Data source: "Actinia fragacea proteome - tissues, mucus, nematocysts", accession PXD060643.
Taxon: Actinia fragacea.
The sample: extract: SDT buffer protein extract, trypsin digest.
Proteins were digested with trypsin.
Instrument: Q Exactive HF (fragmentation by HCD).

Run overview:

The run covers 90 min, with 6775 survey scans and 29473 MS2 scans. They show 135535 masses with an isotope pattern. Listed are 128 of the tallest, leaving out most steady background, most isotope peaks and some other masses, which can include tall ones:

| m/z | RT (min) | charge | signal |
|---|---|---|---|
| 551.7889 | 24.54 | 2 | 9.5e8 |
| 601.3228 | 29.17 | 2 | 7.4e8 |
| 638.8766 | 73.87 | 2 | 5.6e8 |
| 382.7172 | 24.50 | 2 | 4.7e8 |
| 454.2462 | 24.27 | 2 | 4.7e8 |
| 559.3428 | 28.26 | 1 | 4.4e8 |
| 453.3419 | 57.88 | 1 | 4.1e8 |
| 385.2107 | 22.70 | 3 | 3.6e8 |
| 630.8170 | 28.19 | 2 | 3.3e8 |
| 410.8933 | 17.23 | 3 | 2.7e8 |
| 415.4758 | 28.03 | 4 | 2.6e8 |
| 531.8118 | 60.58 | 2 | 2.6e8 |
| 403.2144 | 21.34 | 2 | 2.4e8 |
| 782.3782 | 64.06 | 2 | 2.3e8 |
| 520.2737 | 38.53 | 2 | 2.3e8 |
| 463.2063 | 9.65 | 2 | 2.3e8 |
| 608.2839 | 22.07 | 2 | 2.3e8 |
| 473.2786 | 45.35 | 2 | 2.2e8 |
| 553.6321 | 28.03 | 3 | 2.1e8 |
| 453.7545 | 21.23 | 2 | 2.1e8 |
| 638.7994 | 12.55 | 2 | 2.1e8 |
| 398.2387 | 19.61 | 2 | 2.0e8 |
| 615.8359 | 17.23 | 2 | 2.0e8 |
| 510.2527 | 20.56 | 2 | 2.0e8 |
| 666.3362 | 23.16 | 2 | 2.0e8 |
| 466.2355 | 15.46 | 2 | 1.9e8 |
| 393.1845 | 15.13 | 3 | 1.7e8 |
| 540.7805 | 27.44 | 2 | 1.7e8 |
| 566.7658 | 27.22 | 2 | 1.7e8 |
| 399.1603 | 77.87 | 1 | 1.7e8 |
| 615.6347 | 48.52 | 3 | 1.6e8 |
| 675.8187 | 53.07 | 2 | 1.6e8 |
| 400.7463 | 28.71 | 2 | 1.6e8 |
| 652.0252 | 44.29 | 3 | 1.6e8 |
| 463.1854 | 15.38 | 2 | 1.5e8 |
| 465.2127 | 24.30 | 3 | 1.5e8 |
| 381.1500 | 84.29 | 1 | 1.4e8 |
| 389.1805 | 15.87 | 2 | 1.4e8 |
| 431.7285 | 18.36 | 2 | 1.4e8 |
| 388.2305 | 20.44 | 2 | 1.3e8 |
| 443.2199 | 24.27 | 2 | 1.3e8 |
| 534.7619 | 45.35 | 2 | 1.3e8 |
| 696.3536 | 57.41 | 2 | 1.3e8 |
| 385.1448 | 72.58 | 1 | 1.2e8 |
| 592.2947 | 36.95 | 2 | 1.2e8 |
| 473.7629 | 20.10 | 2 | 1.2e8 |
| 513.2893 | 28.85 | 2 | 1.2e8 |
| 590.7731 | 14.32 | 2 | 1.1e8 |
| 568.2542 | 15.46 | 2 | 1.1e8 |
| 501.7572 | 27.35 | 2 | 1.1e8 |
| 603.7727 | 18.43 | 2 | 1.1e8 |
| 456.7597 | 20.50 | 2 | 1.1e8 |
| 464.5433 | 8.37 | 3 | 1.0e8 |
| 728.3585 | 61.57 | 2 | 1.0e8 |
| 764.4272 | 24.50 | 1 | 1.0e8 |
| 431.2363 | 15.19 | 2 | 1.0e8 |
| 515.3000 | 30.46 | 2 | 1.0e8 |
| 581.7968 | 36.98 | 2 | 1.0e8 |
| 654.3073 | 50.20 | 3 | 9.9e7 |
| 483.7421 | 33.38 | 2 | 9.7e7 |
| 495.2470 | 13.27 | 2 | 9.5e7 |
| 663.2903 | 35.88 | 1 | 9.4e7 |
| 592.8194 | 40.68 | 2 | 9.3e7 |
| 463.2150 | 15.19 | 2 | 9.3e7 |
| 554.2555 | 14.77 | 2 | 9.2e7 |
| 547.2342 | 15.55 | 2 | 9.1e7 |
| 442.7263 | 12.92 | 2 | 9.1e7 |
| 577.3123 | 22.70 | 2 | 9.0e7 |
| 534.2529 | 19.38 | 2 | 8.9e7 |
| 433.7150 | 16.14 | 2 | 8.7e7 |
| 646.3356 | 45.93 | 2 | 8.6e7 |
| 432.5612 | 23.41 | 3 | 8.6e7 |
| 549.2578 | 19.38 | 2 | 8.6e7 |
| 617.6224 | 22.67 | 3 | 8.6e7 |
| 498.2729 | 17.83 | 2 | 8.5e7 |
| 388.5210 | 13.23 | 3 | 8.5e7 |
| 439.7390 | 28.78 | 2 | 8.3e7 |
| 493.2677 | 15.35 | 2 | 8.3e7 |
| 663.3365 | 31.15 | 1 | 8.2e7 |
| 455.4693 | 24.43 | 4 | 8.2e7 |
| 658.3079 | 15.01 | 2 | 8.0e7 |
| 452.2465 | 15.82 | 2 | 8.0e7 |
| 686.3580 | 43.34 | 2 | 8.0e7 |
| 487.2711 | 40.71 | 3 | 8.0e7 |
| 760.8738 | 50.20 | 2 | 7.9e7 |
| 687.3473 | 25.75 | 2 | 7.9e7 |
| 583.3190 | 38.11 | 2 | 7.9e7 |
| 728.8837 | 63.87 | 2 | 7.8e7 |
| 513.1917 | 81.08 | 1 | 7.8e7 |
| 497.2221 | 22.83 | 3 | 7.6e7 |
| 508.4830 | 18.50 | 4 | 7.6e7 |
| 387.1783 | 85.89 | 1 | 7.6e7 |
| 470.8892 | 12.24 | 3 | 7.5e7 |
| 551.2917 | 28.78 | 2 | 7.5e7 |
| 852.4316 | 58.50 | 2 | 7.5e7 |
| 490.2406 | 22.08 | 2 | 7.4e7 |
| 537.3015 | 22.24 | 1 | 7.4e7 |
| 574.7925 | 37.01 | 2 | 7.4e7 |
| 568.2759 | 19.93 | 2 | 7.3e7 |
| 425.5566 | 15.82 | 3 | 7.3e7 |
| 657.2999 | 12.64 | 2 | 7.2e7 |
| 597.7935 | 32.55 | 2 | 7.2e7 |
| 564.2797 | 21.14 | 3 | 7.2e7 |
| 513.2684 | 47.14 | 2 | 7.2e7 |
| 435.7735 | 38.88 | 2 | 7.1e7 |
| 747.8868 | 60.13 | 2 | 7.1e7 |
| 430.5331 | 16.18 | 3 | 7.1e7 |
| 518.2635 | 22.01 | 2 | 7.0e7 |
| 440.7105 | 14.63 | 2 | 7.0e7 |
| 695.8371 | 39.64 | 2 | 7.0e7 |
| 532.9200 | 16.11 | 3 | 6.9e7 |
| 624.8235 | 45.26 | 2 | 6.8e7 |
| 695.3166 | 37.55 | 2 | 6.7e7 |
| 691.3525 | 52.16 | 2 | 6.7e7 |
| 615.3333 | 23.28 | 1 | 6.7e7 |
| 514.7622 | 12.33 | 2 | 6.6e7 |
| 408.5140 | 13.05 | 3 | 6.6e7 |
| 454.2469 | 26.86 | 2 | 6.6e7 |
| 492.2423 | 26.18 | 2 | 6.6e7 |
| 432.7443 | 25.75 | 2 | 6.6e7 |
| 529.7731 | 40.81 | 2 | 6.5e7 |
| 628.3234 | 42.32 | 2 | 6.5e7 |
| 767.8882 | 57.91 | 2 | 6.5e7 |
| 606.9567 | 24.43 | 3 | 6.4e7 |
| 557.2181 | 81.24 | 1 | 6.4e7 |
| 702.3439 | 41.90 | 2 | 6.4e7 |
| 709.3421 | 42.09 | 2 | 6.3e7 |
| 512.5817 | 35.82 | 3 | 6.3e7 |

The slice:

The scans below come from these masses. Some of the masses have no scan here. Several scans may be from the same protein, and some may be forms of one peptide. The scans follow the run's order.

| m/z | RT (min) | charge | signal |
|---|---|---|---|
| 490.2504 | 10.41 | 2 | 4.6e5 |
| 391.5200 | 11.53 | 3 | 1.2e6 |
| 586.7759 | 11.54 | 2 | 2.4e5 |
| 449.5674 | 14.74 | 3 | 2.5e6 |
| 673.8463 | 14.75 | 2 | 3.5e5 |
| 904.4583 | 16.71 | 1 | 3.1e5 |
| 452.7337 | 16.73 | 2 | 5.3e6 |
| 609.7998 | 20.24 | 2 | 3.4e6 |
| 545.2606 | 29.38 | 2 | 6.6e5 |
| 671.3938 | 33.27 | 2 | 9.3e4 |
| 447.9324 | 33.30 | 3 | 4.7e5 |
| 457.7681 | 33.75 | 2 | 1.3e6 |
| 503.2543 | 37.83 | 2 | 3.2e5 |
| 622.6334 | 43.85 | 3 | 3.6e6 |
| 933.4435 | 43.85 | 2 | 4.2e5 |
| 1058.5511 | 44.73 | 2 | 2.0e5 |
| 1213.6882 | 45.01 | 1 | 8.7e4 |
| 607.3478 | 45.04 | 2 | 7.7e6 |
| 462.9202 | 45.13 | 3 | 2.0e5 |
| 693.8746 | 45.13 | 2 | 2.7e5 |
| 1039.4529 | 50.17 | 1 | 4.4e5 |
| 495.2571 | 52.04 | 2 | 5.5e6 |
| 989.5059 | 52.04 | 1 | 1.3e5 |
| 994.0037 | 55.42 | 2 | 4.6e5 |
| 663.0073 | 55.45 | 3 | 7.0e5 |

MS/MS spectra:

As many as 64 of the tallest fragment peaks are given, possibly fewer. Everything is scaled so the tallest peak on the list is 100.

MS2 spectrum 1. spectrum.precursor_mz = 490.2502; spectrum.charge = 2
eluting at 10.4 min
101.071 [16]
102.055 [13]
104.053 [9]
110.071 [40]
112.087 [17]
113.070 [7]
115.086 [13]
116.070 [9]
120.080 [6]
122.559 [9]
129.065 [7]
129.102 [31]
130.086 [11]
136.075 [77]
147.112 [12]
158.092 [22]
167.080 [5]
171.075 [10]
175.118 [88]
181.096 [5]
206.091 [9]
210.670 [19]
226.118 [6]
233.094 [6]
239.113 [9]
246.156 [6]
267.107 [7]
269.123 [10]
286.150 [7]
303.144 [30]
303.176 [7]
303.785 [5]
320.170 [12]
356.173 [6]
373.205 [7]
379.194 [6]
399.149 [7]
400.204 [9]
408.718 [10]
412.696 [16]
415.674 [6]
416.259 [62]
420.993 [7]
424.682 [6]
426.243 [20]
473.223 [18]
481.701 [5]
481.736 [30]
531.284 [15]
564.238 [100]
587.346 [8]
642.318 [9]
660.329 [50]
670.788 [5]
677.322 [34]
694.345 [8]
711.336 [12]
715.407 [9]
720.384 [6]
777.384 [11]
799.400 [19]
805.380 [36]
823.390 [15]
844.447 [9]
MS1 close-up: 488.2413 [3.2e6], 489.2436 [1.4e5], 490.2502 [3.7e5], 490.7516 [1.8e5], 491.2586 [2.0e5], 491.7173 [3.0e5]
Top candidate: YREDLQR, probability 0.99
From: GRIP and coiled-coil domain-containing protein 2-like (LOC116301995, A0A6P8IJG5, Actinia tenebrosa)
Matched peaks: 101.071 -> Q immonium | 102.055 -> E immonium | 112.087 -> R-17 immonium | 136.075 -> Y immonium | 158.092 -> y1-17 | 175.118 -> y1 | 286.150 -> y2-17 | 303.144 -> b2-17 | 303.176 -> y2 | 320.170 -> b2 | 400.204 -> y6-17^2+ | 408.718 -> y6^2+ | 416.259 -> y3 | 481.736 -> parent-17^2+ | 531.284 -> y4 | 564.238 -> b4 | 642.318 -> y5-18 | 660.329 -> y5 | 677.322 -> b5 | 777.384 -> a6 | 799.400 -> y6-17 | 805.380 -> b6

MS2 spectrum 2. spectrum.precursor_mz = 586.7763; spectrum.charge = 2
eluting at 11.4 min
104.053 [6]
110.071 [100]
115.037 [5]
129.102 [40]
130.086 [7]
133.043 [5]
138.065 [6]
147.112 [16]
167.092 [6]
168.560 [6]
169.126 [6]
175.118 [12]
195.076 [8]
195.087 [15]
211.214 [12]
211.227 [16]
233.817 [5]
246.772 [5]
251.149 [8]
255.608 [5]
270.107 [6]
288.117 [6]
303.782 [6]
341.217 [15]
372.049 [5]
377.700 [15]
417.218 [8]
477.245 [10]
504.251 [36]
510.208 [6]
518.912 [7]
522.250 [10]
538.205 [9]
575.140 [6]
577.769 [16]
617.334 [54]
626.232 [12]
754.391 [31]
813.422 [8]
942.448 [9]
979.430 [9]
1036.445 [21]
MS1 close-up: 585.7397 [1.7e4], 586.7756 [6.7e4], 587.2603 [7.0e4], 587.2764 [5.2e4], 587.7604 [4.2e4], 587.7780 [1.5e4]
Top candidate: ETGMHLSQNR, probability 0.99
From: GRIP and coiled-coil domain-containing protein 2-like (LOC116301995, A0A6P8IJG5, Actinia tenebrosa)
Matched peaks: 104.053 -> M immonium | 110.071 -> H immonium | 175.118 -> y1 | 251.149 -> internal HL | 270.107 -> b3-18 | 288.117 -> b3 | 377.700 -> y6^2+ | 417.218 -> y3 | 504.251 -> y4 | 522.250 -> y9^2+ | 538.205 -> b5-18 | 577.769 -> parent-18^2+ | 617.334 -> y5 | 754.391 -> y6 | 942.448 -> y8

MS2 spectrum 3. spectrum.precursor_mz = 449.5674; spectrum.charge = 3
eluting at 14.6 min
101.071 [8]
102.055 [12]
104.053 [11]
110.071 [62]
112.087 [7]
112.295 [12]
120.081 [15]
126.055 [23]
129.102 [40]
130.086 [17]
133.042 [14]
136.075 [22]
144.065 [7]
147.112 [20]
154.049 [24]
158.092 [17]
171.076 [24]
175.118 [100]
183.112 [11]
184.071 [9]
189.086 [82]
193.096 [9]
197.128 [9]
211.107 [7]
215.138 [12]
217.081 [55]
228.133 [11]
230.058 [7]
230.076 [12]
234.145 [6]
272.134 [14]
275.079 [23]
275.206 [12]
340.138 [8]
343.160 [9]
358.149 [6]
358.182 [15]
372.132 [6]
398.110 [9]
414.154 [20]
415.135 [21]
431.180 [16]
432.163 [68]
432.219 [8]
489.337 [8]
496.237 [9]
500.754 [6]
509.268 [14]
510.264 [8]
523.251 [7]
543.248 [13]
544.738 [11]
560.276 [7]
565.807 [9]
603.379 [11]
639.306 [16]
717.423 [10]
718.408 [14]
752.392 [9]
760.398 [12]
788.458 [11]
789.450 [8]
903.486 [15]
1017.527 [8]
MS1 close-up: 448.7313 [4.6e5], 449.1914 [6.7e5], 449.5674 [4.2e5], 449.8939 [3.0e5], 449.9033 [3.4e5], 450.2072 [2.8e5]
Top candidate: SELNDANNTLKK, probability 0.99
From: GRIP and coiled-coil domain-containing protein 2-like (LOC116301995, A0A6P8IJG5, Actinia tenebrosa)
Matched peaks: 102.055 -> E immonium | 129.102 -> y1-18 | 130.086 -> y1-17 | 147.112 -> y1 | 189.086 -> a2 | 217.081 -> b2 | 275.206 -> y2 | 343.160 -> internal LND | 489.337 -> y4 | 500.754 -> y9-17^2+ | 509.268 -> y9^2+ | 565.807 -> y10^2+ | 603.379 -> y5 | 717.423 -> y6 | 788.458 -> y7 | 903.486 -> y8 | 1017.527 -> y9

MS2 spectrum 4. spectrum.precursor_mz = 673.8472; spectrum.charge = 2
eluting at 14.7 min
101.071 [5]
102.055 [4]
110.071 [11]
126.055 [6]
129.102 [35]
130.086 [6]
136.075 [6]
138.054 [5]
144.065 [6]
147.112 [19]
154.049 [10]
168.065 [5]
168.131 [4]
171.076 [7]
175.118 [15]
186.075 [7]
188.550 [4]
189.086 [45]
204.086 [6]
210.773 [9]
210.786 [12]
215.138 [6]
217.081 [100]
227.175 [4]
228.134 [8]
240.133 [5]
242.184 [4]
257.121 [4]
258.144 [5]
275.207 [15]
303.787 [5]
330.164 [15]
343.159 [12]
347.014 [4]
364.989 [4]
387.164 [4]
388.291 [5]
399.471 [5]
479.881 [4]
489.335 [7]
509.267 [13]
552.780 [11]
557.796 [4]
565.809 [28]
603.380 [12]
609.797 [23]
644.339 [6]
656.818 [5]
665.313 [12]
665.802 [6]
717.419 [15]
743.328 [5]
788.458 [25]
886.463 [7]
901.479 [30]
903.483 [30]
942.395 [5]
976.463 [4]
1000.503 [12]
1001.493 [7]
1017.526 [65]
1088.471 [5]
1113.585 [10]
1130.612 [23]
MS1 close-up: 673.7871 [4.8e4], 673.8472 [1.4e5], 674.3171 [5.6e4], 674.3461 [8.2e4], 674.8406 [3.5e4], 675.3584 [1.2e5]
The same neutral mass as scan 3, in a different charge state and at about the same time. The peaks in common include that scan's y4, y5, y6, y7, y8, y9, y9^2+ and y10^2+.
Top candidate: SELNDANNTLKK, probability 0.99
From: GRIP and coiled-coil domain-containing protein 2-like (LOC116301995, A0A6P8IJG5, Actinia tenebrosa)
Matched peaks: 102.055 -> E immonium | 129.102 -> y1-18 | 130.086 -> y1-17 | 147.112 -> y1 | 189.086 -> a2 | 215.138 -> internal TL | 217.081 -> b2 | 228.134 -> internal LN | 242.184 -> internal LK | 275.207 -> y2 | 330.164 -> b3 | 343.159 -> internal LND | 388.291 -> y3 | 489.335 -> y4 | 509.267 -> y9^2+ | 565.809 -> y10^2+ | 603.380 -> y5 | 717.419 -> y6 | 788.458 -> y7 | 886.463 -> y8-17 | 903.483 -> y8 | 1000.503 -> y9-17 | 1017.526 -> y9 | 1113.585 -> y10-17 | 1130.612 -> y10

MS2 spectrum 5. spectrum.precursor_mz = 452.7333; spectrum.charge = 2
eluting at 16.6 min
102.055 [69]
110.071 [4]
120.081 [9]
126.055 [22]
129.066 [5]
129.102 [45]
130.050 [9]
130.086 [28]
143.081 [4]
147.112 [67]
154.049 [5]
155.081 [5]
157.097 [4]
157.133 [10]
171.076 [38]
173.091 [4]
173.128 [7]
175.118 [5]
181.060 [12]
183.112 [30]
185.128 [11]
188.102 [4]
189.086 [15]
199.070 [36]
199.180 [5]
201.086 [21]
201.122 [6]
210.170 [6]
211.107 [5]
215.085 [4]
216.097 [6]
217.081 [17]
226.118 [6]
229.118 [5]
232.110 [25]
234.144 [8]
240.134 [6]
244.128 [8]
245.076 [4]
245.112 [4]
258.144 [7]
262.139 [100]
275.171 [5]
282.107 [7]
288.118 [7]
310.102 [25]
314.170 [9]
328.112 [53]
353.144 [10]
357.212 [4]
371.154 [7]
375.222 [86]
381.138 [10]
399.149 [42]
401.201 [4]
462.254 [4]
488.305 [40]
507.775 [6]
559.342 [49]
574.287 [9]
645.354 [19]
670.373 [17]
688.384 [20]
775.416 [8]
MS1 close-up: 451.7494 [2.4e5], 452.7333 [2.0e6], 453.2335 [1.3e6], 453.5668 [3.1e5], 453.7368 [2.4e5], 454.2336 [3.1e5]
Top candidate: ESEAIIDK, probability 0.99
From: GRIP and coiled-coil domain-containing protein 2-like (LOC116301995, A0A6P8IJG5, Actinia tenebrosa)
Matched peaks: 102.055 -> a1 | 129.102 -> y1-18 | 130.086 -> y1-17 | 147.112 -> y1 | 157.133 -> internal AI-28 | 173.091 -> internal EA-28 | 185.128 -> internal AI | 189.086 -> a2 | 199.070 -> b2-18 | 201.086 -> internal EA | 201.122 -> internal ID-28 | 217.081 -> b2 | 229.118 -> internal ID | 244.128 -> y2-18 | 245.112 -> y2-17 | 262.139 -> y2 | 288.118 -> internal SEA | 314.170 -> internal EAI | 328.112 -> b3-18 | 357.212 -> y3-18 | 375.222 -> y3 | 399.149 -> b4-18 | 401.201 -> internal SEAI | 488.305 -> y4 | 559.342 -> y5 | 670.373 -> y6-18 | 688.384 -> y6 | 775.416 -> y7

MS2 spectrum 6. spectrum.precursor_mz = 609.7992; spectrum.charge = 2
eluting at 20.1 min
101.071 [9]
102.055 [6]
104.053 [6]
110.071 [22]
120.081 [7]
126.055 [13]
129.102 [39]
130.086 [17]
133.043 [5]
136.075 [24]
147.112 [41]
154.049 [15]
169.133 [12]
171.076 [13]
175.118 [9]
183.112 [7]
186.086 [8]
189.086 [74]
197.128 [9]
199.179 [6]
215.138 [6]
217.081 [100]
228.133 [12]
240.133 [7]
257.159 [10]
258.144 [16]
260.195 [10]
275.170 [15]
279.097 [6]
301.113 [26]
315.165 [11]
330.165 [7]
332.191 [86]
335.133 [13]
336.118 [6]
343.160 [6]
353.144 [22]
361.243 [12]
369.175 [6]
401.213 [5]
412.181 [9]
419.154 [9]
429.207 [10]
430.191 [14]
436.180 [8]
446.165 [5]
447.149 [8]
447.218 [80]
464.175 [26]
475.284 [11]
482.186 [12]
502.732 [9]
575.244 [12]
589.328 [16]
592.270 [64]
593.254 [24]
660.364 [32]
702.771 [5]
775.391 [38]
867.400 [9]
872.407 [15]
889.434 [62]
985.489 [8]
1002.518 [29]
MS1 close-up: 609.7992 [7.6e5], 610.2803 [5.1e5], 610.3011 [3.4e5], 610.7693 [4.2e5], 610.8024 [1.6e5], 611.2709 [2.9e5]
Compared with scan 4, this peptide measures about 128.10 Da lighter. The peaks in common include that scan's b2, b3 and y1. Shifted by that mass: that scan's y3 to 260.195 (y2 here), y4 to 361.243 (y3 here), y5 to 475.284 (y4 here), y6 to 589.328 (y5 here), y7 to 660.364 (y6 here).
Top candidate: SELNDANNTLK, probability 0.99
From: GRIP and coiled-coil domain-containing protein 2-like (LOC116301995, A0A6P8IJG5, Actinia tenebrosa)
Matched peaks: 102.055 -> E immonium | 129.102 -> y1-18 | 130.086 -> y1-17 | 147.112 -> y1 | 189.086 -> a2 | 217.081 -> b2 | 260.195 -> y2 | 301.113 -> internal NDA | 330.165 -> b3 | 343.160 -> internal LND | 361.243 -> y3 | 475.284 -> y4 | 589.328 -> y5 | 660.364 -> y6 | 775.391 -> y7 | 872.407 -> y8-17 | 889.434 -> y8 | 985.489 -> y9-17 | 1002.518 -> y9

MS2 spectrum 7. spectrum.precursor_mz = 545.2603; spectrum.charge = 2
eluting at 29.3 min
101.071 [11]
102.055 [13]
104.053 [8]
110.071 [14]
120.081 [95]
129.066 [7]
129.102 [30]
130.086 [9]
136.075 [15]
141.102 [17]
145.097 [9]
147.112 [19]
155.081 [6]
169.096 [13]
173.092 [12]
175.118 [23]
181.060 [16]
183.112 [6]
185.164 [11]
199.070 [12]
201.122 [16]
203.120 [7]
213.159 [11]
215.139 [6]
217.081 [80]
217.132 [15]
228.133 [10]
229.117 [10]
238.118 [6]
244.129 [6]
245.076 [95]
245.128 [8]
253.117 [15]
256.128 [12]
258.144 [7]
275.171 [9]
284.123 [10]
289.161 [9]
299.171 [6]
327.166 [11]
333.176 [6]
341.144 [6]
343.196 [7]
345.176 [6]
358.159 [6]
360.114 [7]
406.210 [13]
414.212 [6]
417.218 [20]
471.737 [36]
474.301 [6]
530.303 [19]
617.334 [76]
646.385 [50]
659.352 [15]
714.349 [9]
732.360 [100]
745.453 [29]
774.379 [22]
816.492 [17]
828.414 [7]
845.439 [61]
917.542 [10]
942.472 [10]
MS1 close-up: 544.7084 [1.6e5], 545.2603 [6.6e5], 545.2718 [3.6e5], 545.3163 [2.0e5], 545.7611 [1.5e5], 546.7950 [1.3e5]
Top candidate: DELDSLQNR, probability 0.99
From: GRIP and coiled-coil domain-containing protein 2-like (LOC116301995, A0A6P8IJG5, Actinia tenebrosa)
Matched peaks: 101.071 -> Q immonium | 102.055 -> E immonium | 175.118 -> y1 | 183.112 -> internal SL-18 | 201.122 -> internal SL | 217.081 -> a2 | 229.117 -> internal LD | 245.076 -> b2 | 289.161 -> y2 | 358.159 -> b3 | 417.218 -> y3 | 530.303 -> y4 | 617.334 -> y5 | 714.349 -> y6-18 | 732.360 -> y6 | 828.414 -> y7-17 | 845.439 -> y7

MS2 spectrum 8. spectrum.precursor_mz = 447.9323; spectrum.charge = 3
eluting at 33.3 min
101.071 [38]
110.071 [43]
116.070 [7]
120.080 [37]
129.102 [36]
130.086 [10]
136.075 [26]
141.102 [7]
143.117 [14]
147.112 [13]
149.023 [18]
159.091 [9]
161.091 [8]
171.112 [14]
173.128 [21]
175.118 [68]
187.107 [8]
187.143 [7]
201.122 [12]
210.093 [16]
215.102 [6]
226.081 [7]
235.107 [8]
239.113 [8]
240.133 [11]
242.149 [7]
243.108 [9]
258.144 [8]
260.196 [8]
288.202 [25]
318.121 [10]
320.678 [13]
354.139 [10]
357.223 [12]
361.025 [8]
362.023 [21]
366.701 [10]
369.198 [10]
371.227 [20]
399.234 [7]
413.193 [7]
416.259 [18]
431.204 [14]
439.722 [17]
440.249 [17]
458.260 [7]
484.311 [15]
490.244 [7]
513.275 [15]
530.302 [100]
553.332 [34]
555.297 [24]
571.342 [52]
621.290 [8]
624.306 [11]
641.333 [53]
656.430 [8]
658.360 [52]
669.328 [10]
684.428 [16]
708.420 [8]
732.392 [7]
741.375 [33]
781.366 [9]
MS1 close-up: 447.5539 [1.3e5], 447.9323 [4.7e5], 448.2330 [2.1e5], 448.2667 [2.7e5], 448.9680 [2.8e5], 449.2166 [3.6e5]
Top candidate: KEILSLQNQLR, probability 0.99
From: GRIP and coiled-coil domain-containing protein 2-like (LOC116301995, A0A6P8IJG5, Actinia tenebrosa)
Matched peaks: 101.071 -> Q immonium | 173.128 -> internal LS-28 | 175.118 -> y1 | 201.122 -> internal LS | 240.133 -> b2-18 | 242.149 -> internal LQ | 243.108 -> internal QN | 258.144 -> b2 | 288.202 -> y2 | 371.227 -> b3 | 399.234 -> y3-17 | 416.259 -> y3 | 484.311 -> b4 | 513.275 -> y4-17 | 530.302 -> y4 | 553.332 -> b5-18 | 571.342 -> b5 | 641.333 -> y5-17 | 656.430 -> a6 | 658.360 -> y5 | 684.428 -> b6

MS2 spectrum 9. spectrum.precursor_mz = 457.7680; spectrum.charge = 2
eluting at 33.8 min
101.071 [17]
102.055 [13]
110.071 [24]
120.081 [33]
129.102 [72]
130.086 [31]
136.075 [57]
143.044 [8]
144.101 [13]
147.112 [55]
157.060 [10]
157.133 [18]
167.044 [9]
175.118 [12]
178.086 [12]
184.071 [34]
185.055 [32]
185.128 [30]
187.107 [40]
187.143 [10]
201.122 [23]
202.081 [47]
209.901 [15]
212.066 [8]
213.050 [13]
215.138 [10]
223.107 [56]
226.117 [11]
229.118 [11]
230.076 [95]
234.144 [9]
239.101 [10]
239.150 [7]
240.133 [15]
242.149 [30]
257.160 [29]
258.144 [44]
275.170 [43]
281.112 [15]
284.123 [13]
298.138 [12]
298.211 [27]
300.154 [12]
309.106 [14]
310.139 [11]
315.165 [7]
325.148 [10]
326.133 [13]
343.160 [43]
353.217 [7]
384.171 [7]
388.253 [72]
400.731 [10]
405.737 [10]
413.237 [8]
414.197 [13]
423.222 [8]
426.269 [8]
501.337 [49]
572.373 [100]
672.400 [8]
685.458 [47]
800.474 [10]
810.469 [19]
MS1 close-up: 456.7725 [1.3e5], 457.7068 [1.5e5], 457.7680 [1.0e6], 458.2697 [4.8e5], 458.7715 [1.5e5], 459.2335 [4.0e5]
Top candidate: NDLAILQK, probability 0.99
From: GRIP and coiled-coil domain-containing protein 2-like (LOC116301995, A0A6P8IJG5, Actinia tenebrosa)
Matched peaks: 101.071 -> Q immonium | 129.102 -> y1-18 | 130.086 -> y1-17 | 147.112 -> y1 | 157.133 -> internal LA-28 | 185.128 -> internal LA | 201.122 -> internal DL-28 | 202.081 -> a2 | 212.066 -> b2-18 | 213.050 -> b2-17 | 229.118 -> internal DL | 230.076 -> b2 | 242.149 -> internal LQ | 257.160 -> y2-18 | 258.144 -> y2-17 | 275.170 -> y2 | 298.211 -> internal LAI | 300.154 -> internal DLA | 315.165 -> a3 | 325.148 -> b3-18 | 326.133 -> b3-17 | 343.160 -> b3 | 388.253 -> y3 | 413.237 -> internal DLAI | 414.197 -> b4 | 426.269 -> internal AILQ | 501.337 -> y4 | 572.373 -> y5 | 685.458 -> y6

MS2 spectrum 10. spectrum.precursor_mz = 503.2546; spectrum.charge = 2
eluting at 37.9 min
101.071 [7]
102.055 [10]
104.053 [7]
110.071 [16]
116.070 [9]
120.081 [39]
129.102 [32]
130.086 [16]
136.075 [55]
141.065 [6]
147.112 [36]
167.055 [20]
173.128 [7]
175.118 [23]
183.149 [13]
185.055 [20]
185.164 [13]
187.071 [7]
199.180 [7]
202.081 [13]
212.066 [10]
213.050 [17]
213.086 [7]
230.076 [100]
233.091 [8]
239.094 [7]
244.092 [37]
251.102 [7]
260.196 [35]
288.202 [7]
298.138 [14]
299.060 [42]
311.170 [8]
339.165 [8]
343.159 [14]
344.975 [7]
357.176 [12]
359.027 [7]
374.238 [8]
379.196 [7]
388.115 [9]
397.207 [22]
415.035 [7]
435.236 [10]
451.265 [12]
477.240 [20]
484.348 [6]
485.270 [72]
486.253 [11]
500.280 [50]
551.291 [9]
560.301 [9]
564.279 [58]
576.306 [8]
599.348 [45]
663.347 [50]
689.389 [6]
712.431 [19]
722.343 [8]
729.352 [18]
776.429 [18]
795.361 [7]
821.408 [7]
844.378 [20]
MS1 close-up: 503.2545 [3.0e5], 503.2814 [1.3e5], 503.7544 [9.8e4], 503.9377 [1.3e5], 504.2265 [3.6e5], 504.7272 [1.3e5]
Top candidate: DNLVEM[Oxidation]LR, probability 0.99
From: GRIP and coiled-coil domain-containing protein 2-like (LOC116301995, A0A6P8IJG5, Actinia tenebrosa)
Matched peaks: 102.055 -> E immonium | 104.053 -> M immonium | 175.118 -> y1 | 202.081 -> a2 | 212.066 -> b2-18 | 213.050 -> b2-17 | 230.076 -> b2 | 288.202 -> y2 | 343.159 -> b3 | 435.236 -> y3 | 500.280 -> y4-64 | 564.279 -> y4 | 599.348 -> y5-64 | 663.347 -> y5 | 712.431 -> y6-64 | 776.429 -> y6
Further peaks fit a co-eluting peptide: NEIHDIVLVGGSTR, 3+, precursor 503.94. Ions: 244.092 -> b2 | 357.176 -> b3 | 477.240 -> y5 | 576.306 -> y6 | 689.389 -> y7 | 722.343 -> b6 | 821.408 -> b7

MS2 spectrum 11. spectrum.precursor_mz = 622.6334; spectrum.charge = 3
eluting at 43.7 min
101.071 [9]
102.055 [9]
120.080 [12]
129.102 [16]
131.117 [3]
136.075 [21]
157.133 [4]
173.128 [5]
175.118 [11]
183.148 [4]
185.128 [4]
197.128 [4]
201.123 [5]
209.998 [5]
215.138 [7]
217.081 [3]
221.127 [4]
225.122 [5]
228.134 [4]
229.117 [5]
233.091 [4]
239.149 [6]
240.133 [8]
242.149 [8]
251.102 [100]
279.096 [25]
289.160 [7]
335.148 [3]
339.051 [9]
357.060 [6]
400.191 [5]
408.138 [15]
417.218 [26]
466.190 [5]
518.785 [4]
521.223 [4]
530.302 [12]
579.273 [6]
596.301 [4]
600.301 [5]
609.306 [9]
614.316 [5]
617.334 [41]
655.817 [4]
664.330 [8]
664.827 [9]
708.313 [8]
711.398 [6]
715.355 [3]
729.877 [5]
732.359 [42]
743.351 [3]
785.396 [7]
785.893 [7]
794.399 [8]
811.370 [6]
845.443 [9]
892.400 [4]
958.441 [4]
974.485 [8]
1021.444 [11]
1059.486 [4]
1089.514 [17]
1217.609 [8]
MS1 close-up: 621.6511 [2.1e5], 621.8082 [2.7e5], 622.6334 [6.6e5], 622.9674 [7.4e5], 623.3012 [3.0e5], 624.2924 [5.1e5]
Compared with scan 7, the neutral mass is about 776.37 Da heavier. Recurring here: scan 7's y1, y2, y3, y4, y5, y6 and y7. Moved by the same mass: scan 7's b2 to 1021.444 (b8 here).
Top candidate: DYELQKDELDSLQNR, probability 0.99
From: GRIP and coiled-coil domain-containing protein 2-like (LOC116301995, A0A6P8IJG5, Actinia tenebrosa)
Matched peaks: 101.071 -> Q immonium | 102.055 -> E immonium | 136.075 -> Y immonium | 173.128 -> internal SL-28 | 175.118 -> y1 | 201.123 -> internal SL | 229.117 -> internal LD | 242.149 -> internal LQ | 251.102 -> a2 | 279.096 -> b2 | 289.160 -> y2 | 400.191 -> y3-17 | 408.138 -> b3 | 417.218 -> y3 | 521.223 -> b4 | 530.302 -> y4 | 600.301 -> y5-17 | 609.306 -> y10^2+ | 617.334 -> y5 | 664.330 -> y11-18^2+ | 664.827 -> y11-17^2+ | 729.877 -> y12^2+ | 732.359 -> y6 | 785.396 -> y13-18^2+ | 785.893 -> y13-18^2+ M+1 | 794.399 -> y13^2+ | 845.443 -> y7 | 892.400 -> b7 | 974.485 -> y8 | 1021.444 -> b8 | 1089.514 -> y9 | 1217.609 -> y10

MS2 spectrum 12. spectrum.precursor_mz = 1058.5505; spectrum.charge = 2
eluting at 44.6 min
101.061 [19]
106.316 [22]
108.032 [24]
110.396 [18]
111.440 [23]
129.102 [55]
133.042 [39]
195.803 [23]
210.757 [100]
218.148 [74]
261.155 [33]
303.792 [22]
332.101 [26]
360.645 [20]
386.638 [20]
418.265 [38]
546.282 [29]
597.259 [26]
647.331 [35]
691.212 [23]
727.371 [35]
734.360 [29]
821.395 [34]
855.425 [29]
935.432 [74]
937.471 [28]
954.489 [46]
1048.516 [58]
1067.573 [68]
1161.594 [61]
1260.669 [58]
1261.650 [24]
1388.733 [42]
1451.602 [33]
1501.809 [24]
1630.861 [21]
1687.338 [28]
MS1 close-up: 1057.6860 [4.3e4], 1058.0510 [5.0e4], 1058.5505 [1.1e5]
Top candidate: KNNQELQVLLNSSNDSIAK picked at isotope +1, probability 0.99
From: GRIP and coiled-coil domain-containing protein 2-like (LOC116301995, A0A6P8IJG5, Actinia tenebrosa)
Matched peaks: 129.102 -> y1-18 | 218.148 -> y2 | 418.265 -> y4 | 597.259 -> b5-17 | 647.331 -> y6 | 727.371 -> b6 | 734.360 -> y7 | 821.395 -> y8 | 855.425 -> b7 | 935.432 -> y9 | 937.471 -> b8-17 | 954.489 -> b8 | 1048.516 -> y10 | 1067.573 -> b9 | 1161.594 -> y11 | 1260.669 -> y12 | 1388.733 -> y13 | 1501.809 -> y14 | 1630.861 -> y15

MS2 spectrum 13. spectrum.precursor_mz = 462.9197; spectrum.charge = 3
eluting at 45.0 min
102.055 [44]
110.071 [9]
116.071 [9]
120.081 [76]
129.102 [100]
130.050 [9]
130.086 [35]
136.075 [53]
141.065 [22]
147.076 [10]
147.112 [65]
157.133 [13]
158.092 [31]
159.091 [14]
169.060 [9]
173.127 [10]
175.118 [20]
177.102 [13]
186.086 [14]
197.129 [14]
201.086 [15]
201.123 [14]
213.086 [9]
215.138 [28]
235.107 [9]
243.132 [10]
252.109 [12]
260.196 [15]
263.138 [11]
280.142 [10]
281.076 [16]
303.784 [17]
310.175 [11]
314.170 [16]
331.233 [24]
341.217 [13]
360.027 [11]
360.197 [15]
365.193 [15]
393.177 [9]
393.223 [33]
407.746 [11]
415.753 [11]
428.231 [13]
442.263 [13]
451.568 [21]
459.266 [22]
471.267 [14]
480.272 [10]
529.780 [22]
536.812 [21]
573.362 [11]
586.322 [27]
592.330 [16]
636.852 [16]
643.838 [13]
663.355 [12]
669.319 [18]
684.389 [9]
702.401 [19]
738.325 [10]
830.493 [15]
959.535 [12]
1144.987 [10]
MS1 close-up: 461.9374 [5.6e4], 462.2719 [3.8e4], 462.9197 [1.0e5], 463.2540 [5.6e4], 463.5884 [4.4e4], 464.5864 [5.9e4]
Top candidate: NAELEKELEALK, probability 0.99
From: GRIP and coiled-coil domain-containing protein 2-like (LOC116301995, A0A6P8IJG5, Actinia tenebrosa)
Matched peaks: 102.055 -> E immonium | 129.102 -> y1-18 | 130.086 -> y1-17 | 147.112 -> y1 | 158.092 -> a2 | 169.060 -> b2-17 | 186.086 -> b2 | 260.196 -> y2 | 314.170 -> internal AEL | 331.233 -> y3 | 415.753 -> y7^2+ | 442.263 -> y4-18 | 471.267 -> y8-18^2+ | 480.272 -> y8^2+ | 536.812 -> y9^2+ | 573.362 -> y5 | 592.330 -> y10-18^2+ | 636.852 -> y11^2+ | 684.389 -> y6-18 | 702.401 -> y6 | 830.493 -> y7 | 959.535 -> y8

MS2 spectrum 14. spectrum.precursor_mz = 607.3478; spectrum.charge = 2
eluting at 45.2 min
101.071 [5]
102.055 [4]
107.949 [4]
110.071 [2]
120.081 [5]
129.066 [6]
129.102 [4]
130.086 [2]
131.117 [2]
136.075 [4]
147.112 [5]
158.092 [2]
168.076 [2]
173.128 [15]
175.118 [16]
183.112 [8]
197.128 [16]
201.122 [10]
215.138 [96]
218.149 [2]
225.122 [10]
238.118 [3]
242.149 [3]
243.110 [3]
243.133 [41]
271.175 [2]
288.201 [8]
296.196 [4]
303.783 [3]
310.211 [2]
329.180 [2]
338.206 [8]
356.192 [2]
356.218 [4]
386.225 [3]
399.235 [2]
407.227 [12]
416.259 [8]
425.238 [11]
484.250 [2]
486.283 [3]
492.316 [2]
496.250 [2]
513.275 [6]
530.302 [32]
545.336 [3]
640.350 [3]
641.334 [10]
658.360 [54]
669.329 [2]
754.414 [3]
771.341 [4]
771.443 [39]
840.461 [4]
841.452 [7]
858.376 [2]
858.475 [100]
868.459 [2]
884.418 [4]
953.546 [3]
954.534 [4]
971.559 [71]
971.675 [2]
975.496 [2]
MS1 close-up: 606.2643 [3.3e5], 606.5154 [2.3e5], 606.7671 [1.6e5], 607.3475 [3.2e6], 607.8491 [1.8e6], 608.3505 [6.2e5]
Relative to scan 8, the neutral mass is about 128.09 Da lighter. Recurring here: that scan's y1, y2, y3, y4 and y5. Moved by the same mass: that scan's b3 to 243.133 (b2 here), b4 to 356.218 (b3 here).
Top candidate: EILSLQNQLR, probability 0.99
From: GRIP and coiled-coil domain-containing protein 2-like (LOC116301995, A0A6P8IJG5, Actinia tenebrosa)
Matched peaks: 101.071 -> Q immonium | 102.055 -> a1 | 158.092 -> y1-17 | 173.128 -> internal LS-28 | 175.118 -> y1 | 183.112 -> internal LS-18 | 201.122 -> internal LS | 215.138 -> a2 | 225.122 -> b2-18 | 242.149 -> internal LQ | 243.110 -> internal QN | 243.133 -> b2 | 271.175 -> y2-17 | 288.201 -> y2 | 329.180 -> internal SLQ | 338.206 -> b3-18 | 356.192 -> internal LQN | 356.218 -> b3 | 386.225 -> y6^2+ | 399.235 -> y3-17 | 416.259 -> y3 | 425.238 -> b4-18 | 484.250 -> internal LQNQ | 486.283 -> y8^2+ | 513.275 -> y4-17 | 530.302 -> y4 | 641.334 -> y5-17 | 658.360 -> y5 | 754.414 -> y6-17 | 771.443 -> y6 | 840.461 -> y7-18 | 841.452 -> y7-17 | 858.475 -> y7 | 953.546 -> y8-18 | 954.534 -> y8-17 | 971.559 -> y8

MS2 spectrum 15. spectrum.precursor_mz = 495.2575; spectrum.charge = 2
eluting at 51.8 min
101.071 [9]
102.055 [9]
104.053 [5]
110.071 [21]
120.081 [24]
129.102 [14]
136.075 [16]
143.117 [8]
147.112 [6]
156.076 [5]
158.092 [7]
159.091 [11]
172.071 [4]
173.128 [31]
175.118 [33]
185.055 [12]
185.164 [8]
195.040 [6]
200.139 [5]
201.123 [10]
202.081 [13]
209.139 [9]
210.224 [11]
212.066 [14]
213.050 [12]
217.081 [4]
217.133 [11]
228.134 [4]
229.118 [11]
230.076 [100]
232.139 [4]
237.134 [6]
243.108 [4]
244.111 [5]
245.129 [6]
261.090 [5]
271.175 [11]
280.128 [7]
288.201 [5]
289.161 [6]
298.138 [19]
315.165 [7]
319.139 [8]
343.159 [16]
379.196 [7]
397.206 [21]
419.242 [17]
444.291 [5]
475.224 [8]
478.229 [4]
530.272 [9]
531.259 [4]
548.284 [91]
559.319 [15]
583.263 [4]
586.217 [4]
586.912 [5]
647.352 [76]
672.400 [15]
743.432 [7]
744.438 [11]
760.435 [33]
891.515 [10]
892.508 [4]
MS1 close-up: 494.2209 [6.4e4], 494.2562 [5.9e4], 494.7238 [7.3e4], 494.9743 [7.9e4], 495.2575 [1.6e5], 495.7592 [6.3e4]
Relative to scan 10, this peptide measures about 15.99 Da lighter. Shared peaks include scan 10's b2, b3, y1 and y2. Moved by the same mass: that scan's y3 to 419.242, y4 to 548.284, y5 to 647.352, y6 to 760.435.
Top candidate: DNLVEMLR, probability 0.99
From: GRIP and coiled-coil domain-containing protein 2-like (LOC116301995, A0A6P8IJG5, Actinia tenebrosa)
Matched peaks: 102.055 -> E immonium | 104.053 -> M immonium | 158.092 -> y1-17 | 175.118 -> y1 | 200.139 -> internal NL-28 | 201.123 -> internal VE-28 | 202.081 -> a2 | 212.066 -> b2-18 | 213.050 -> b2-17 | 228.134 -> internal NL | 229.118 -> internal VE | 230.076 -> b2 | 245.129 -> internal ML | 261.090 -> internal EM | 271.175 -> y2-17 | 288.201 -> y2 | 315.165 -> a3 | 343.159 -> b3 | 419.242 -> y3 | 530.272 -> y4-18 | 531.259 -> y4-17 | 548.284 -> y4 | 647.352 -> y5 | 760.435 -> y6

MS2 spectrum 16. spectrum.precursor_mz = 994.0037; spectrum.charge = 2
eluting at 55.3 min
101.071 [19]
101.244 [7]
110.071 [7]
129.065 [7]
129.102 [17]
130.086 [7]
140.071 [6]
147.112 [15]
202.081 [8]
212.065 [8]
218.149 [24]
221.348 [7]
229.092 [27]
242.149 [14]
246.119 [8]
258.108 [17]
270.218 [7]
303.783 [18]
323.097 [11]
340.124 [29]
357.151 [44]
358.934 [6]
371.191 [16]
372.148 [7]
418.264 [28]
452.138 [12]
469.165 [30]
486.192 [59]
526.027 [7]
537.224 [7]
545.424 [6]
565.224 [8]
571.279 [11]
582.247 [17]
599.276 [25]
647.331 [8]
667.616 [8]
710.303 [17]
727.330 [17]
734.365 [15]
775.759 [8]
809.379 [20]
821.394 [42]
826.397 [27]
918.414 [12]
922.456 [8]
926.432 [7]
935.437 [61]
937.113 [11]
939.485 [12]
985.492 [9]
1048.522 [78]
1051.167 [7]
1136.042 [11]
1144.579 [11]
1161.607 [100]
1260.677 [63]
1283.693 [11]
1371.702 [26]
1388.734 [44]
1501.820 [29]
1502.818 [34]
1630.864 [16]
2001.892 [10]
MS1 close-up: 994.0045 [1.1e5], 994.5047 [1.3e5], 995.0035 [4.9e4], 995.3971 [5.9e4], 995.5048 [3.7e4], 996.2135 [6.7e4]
Top candidate: NNQELQVLLNSSNDSIAK, probability 0.99
From: GRIP and coiled-coil domain-containing protein 2-like (LOC116301995, A0A6P8IJG5, Actinia tenebrosa)
Matched peaks: 101.071 -> Q immonium | 129.102 -> y1-18 | 130.086 -> y1-17 | 147.112 -> y1 | 202.081 -> internal NS | 212.065 -> b2-17 | 218.149 -> y2 | 229.092 -> b2 | 242.149 -> internal LQ | 258.108 -> internal QE | 340.124 -> b3-17 | 357.151 -> b3 | 371.191 -> internal QEL | 372.148 -> internal NQE | 418.264 -> y4 | 469.165 -> b4-17 | 486.192 -> b4 | 571.279 -> a5 | 582.247 -> b5-17 | 599.276 -> b5 | 647.331 -> y6 | 710.303 -> b6-17 | 727.330 -> b6 | 734.365 -> y7 | 809.379 -> b7-17 | 821.394 -> y8 | 826.397 -> b7 | 918.414 -> y9-17 | 922.456 -> b8-17 | 935.437 -> y9 | 939.485 -> b8 | 985.492 -> parent-17^2+ | 1048.522 -> y10 | 1144.579 -> y11-17 | 1161.607 -> y11 | 1260.677 -> y12 | 1371.702 -> y13-17 | 1388.734 -> y13 | 1501.820 -> y14 | 1502.818 -> y14 M+1 | 1630.864 -> y15

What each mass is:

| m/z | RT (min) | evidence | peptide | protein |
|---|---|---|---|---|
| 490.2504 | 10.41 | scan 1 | YREDLQR | GRIP and coiled-coil domain-containing protein 2-like (A0A6P8IJG5) |
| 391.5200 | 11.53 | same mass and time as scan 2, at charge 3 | ETGMHLSQNR | GRIP and coiled-coil domain-containing protein 2-like (A0A6P8IJG5) |
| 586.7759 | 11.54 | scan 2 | ETGMHLSQNR | GRIP and coiled-coil domain-containing protein 2-like (A0A6P8IJG5) |
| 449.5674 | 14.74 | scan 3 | SELNDANNTLKK | GRIP and coiled-coil domain-containing protein 2-like (A0A6P8IJG5) |
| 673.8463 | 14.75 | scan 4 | SELNDANNTLKK | GRIP and coiled-coil domain-containing protein 2-like (A0A6P8IJG5) |
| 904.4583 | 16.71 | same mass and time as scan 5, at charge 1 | ESEAIIDK | GRIP and coiled-coil domain-containing protein 2-like (A0A6P8IJG5) |
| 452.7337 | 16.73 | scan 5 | ESEAIIDK | GRIP and coiled-coil domain-containing protein 2-like (A0A6P8IJG5) |
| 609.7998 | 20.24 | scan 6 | SELNDANNTLK | GRIP and coiled-coil domain-containing protein 2-like (A0A6P8IJG5) |
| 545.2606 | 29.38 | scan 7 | DELDSLQNR | GRIP and coiled-coil domain-containing protein 2-like (A0A6P8IJG5) |
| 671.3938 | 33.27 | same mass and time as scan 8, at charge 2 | KEILSLQNQLR | GRIP and coiled-coil domain-containing protein 2-like (A0A6P8IJG5) |
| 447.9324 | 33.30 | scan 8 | KEILSLQNQLR | GRIP and coiled-coil domain-containing protein 2-like (A0A6P8IJG5) |
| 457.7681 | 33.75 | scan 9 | NDLAILQK | GRIP and coiled-coil domain-containing protein 2-like (A0A6P8IJG5) |
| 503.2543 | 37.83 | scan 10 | DNLVEM[Oxidation]LR | GRIP and coiled-coil domain-containing protein 2-like (A0A6P8IJG5) |
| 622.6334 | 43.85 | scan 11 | DYELQKDELDSLQNR | GRIP and coiled-coil domain-containing protein 2-like (A0A6P8IJG5) |
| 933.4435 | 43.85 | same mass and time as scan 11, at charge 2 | DYELQKDELDSLQNR | GRIP and coiled-coil domain-containing protein 2-like (A0A6P8IJG5) |
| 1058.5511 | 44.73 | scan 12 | KNNQELQVLLNSSNDSIAK picked at isotope +1 | GRIP and coiled-coil domain-containing protein 2-like (A0A6P8IJG5) |
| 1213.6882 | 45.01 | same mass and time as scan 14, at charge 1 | EILSLQNQLR | GRIP and coiled-coil domain-containing protein 2-like (A0A6P8IJG5) |
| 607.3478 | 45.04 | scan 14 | EILSLQNQLR | GRIP and coiled-coil domain-containing protein 2-like (A0A6P8IJG5) |
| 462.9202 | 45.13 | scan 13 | NAELEKELEALK | GRIP and coiled-coil domain-containing protein 2-like (A0A6P8IJG5) |
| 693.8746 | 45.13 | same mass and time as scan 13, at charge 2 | NAELEKELEALK | GRIP and coiled-coil domain-containing protein 2-like (A0A6P8IJG5) |
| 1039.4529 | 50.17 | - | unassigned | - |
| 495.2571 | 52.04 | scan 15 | DNLVEMLR | GRIP and coiled-coil domain-containing protein 2-like (A0A6P8IJG5) |
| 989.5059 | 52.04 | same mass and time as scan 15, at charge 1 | DNLVEMLR | GRIP and coiled-coil domain-containing protein 2-like (A0A6P8IJG5) |
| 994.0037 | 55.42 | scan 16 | NNQELQVLLNSSNDSIAK | GRIP and coiled-coil domain-containing protein 2-like (A0A6P8IJG5) |
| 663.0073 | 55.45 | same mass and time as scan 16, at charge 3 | NNQELQVLLNSSNDSIAK | GRIP and coiled-coil domain-containing protein 2-like (A0A6P8IJG5) |

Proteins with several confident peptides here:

- Scans 1, 2, 3, 4, 5, 6, 7, 8, 9, 10, 11, 12, 13, 14, 15 and 16: 14 peptides of GRIP and coiled-coil domain-containing protein 2-like (LOC116301995, A0A6P8IJG5, Actinia tenebrosa). These scans cover residues 1430-1437, 1456-1477, 1493-1507, 1548-1574, 1589-1599, 1666-1677, 1729-1735 and 1856-1863 of its 2836 residues.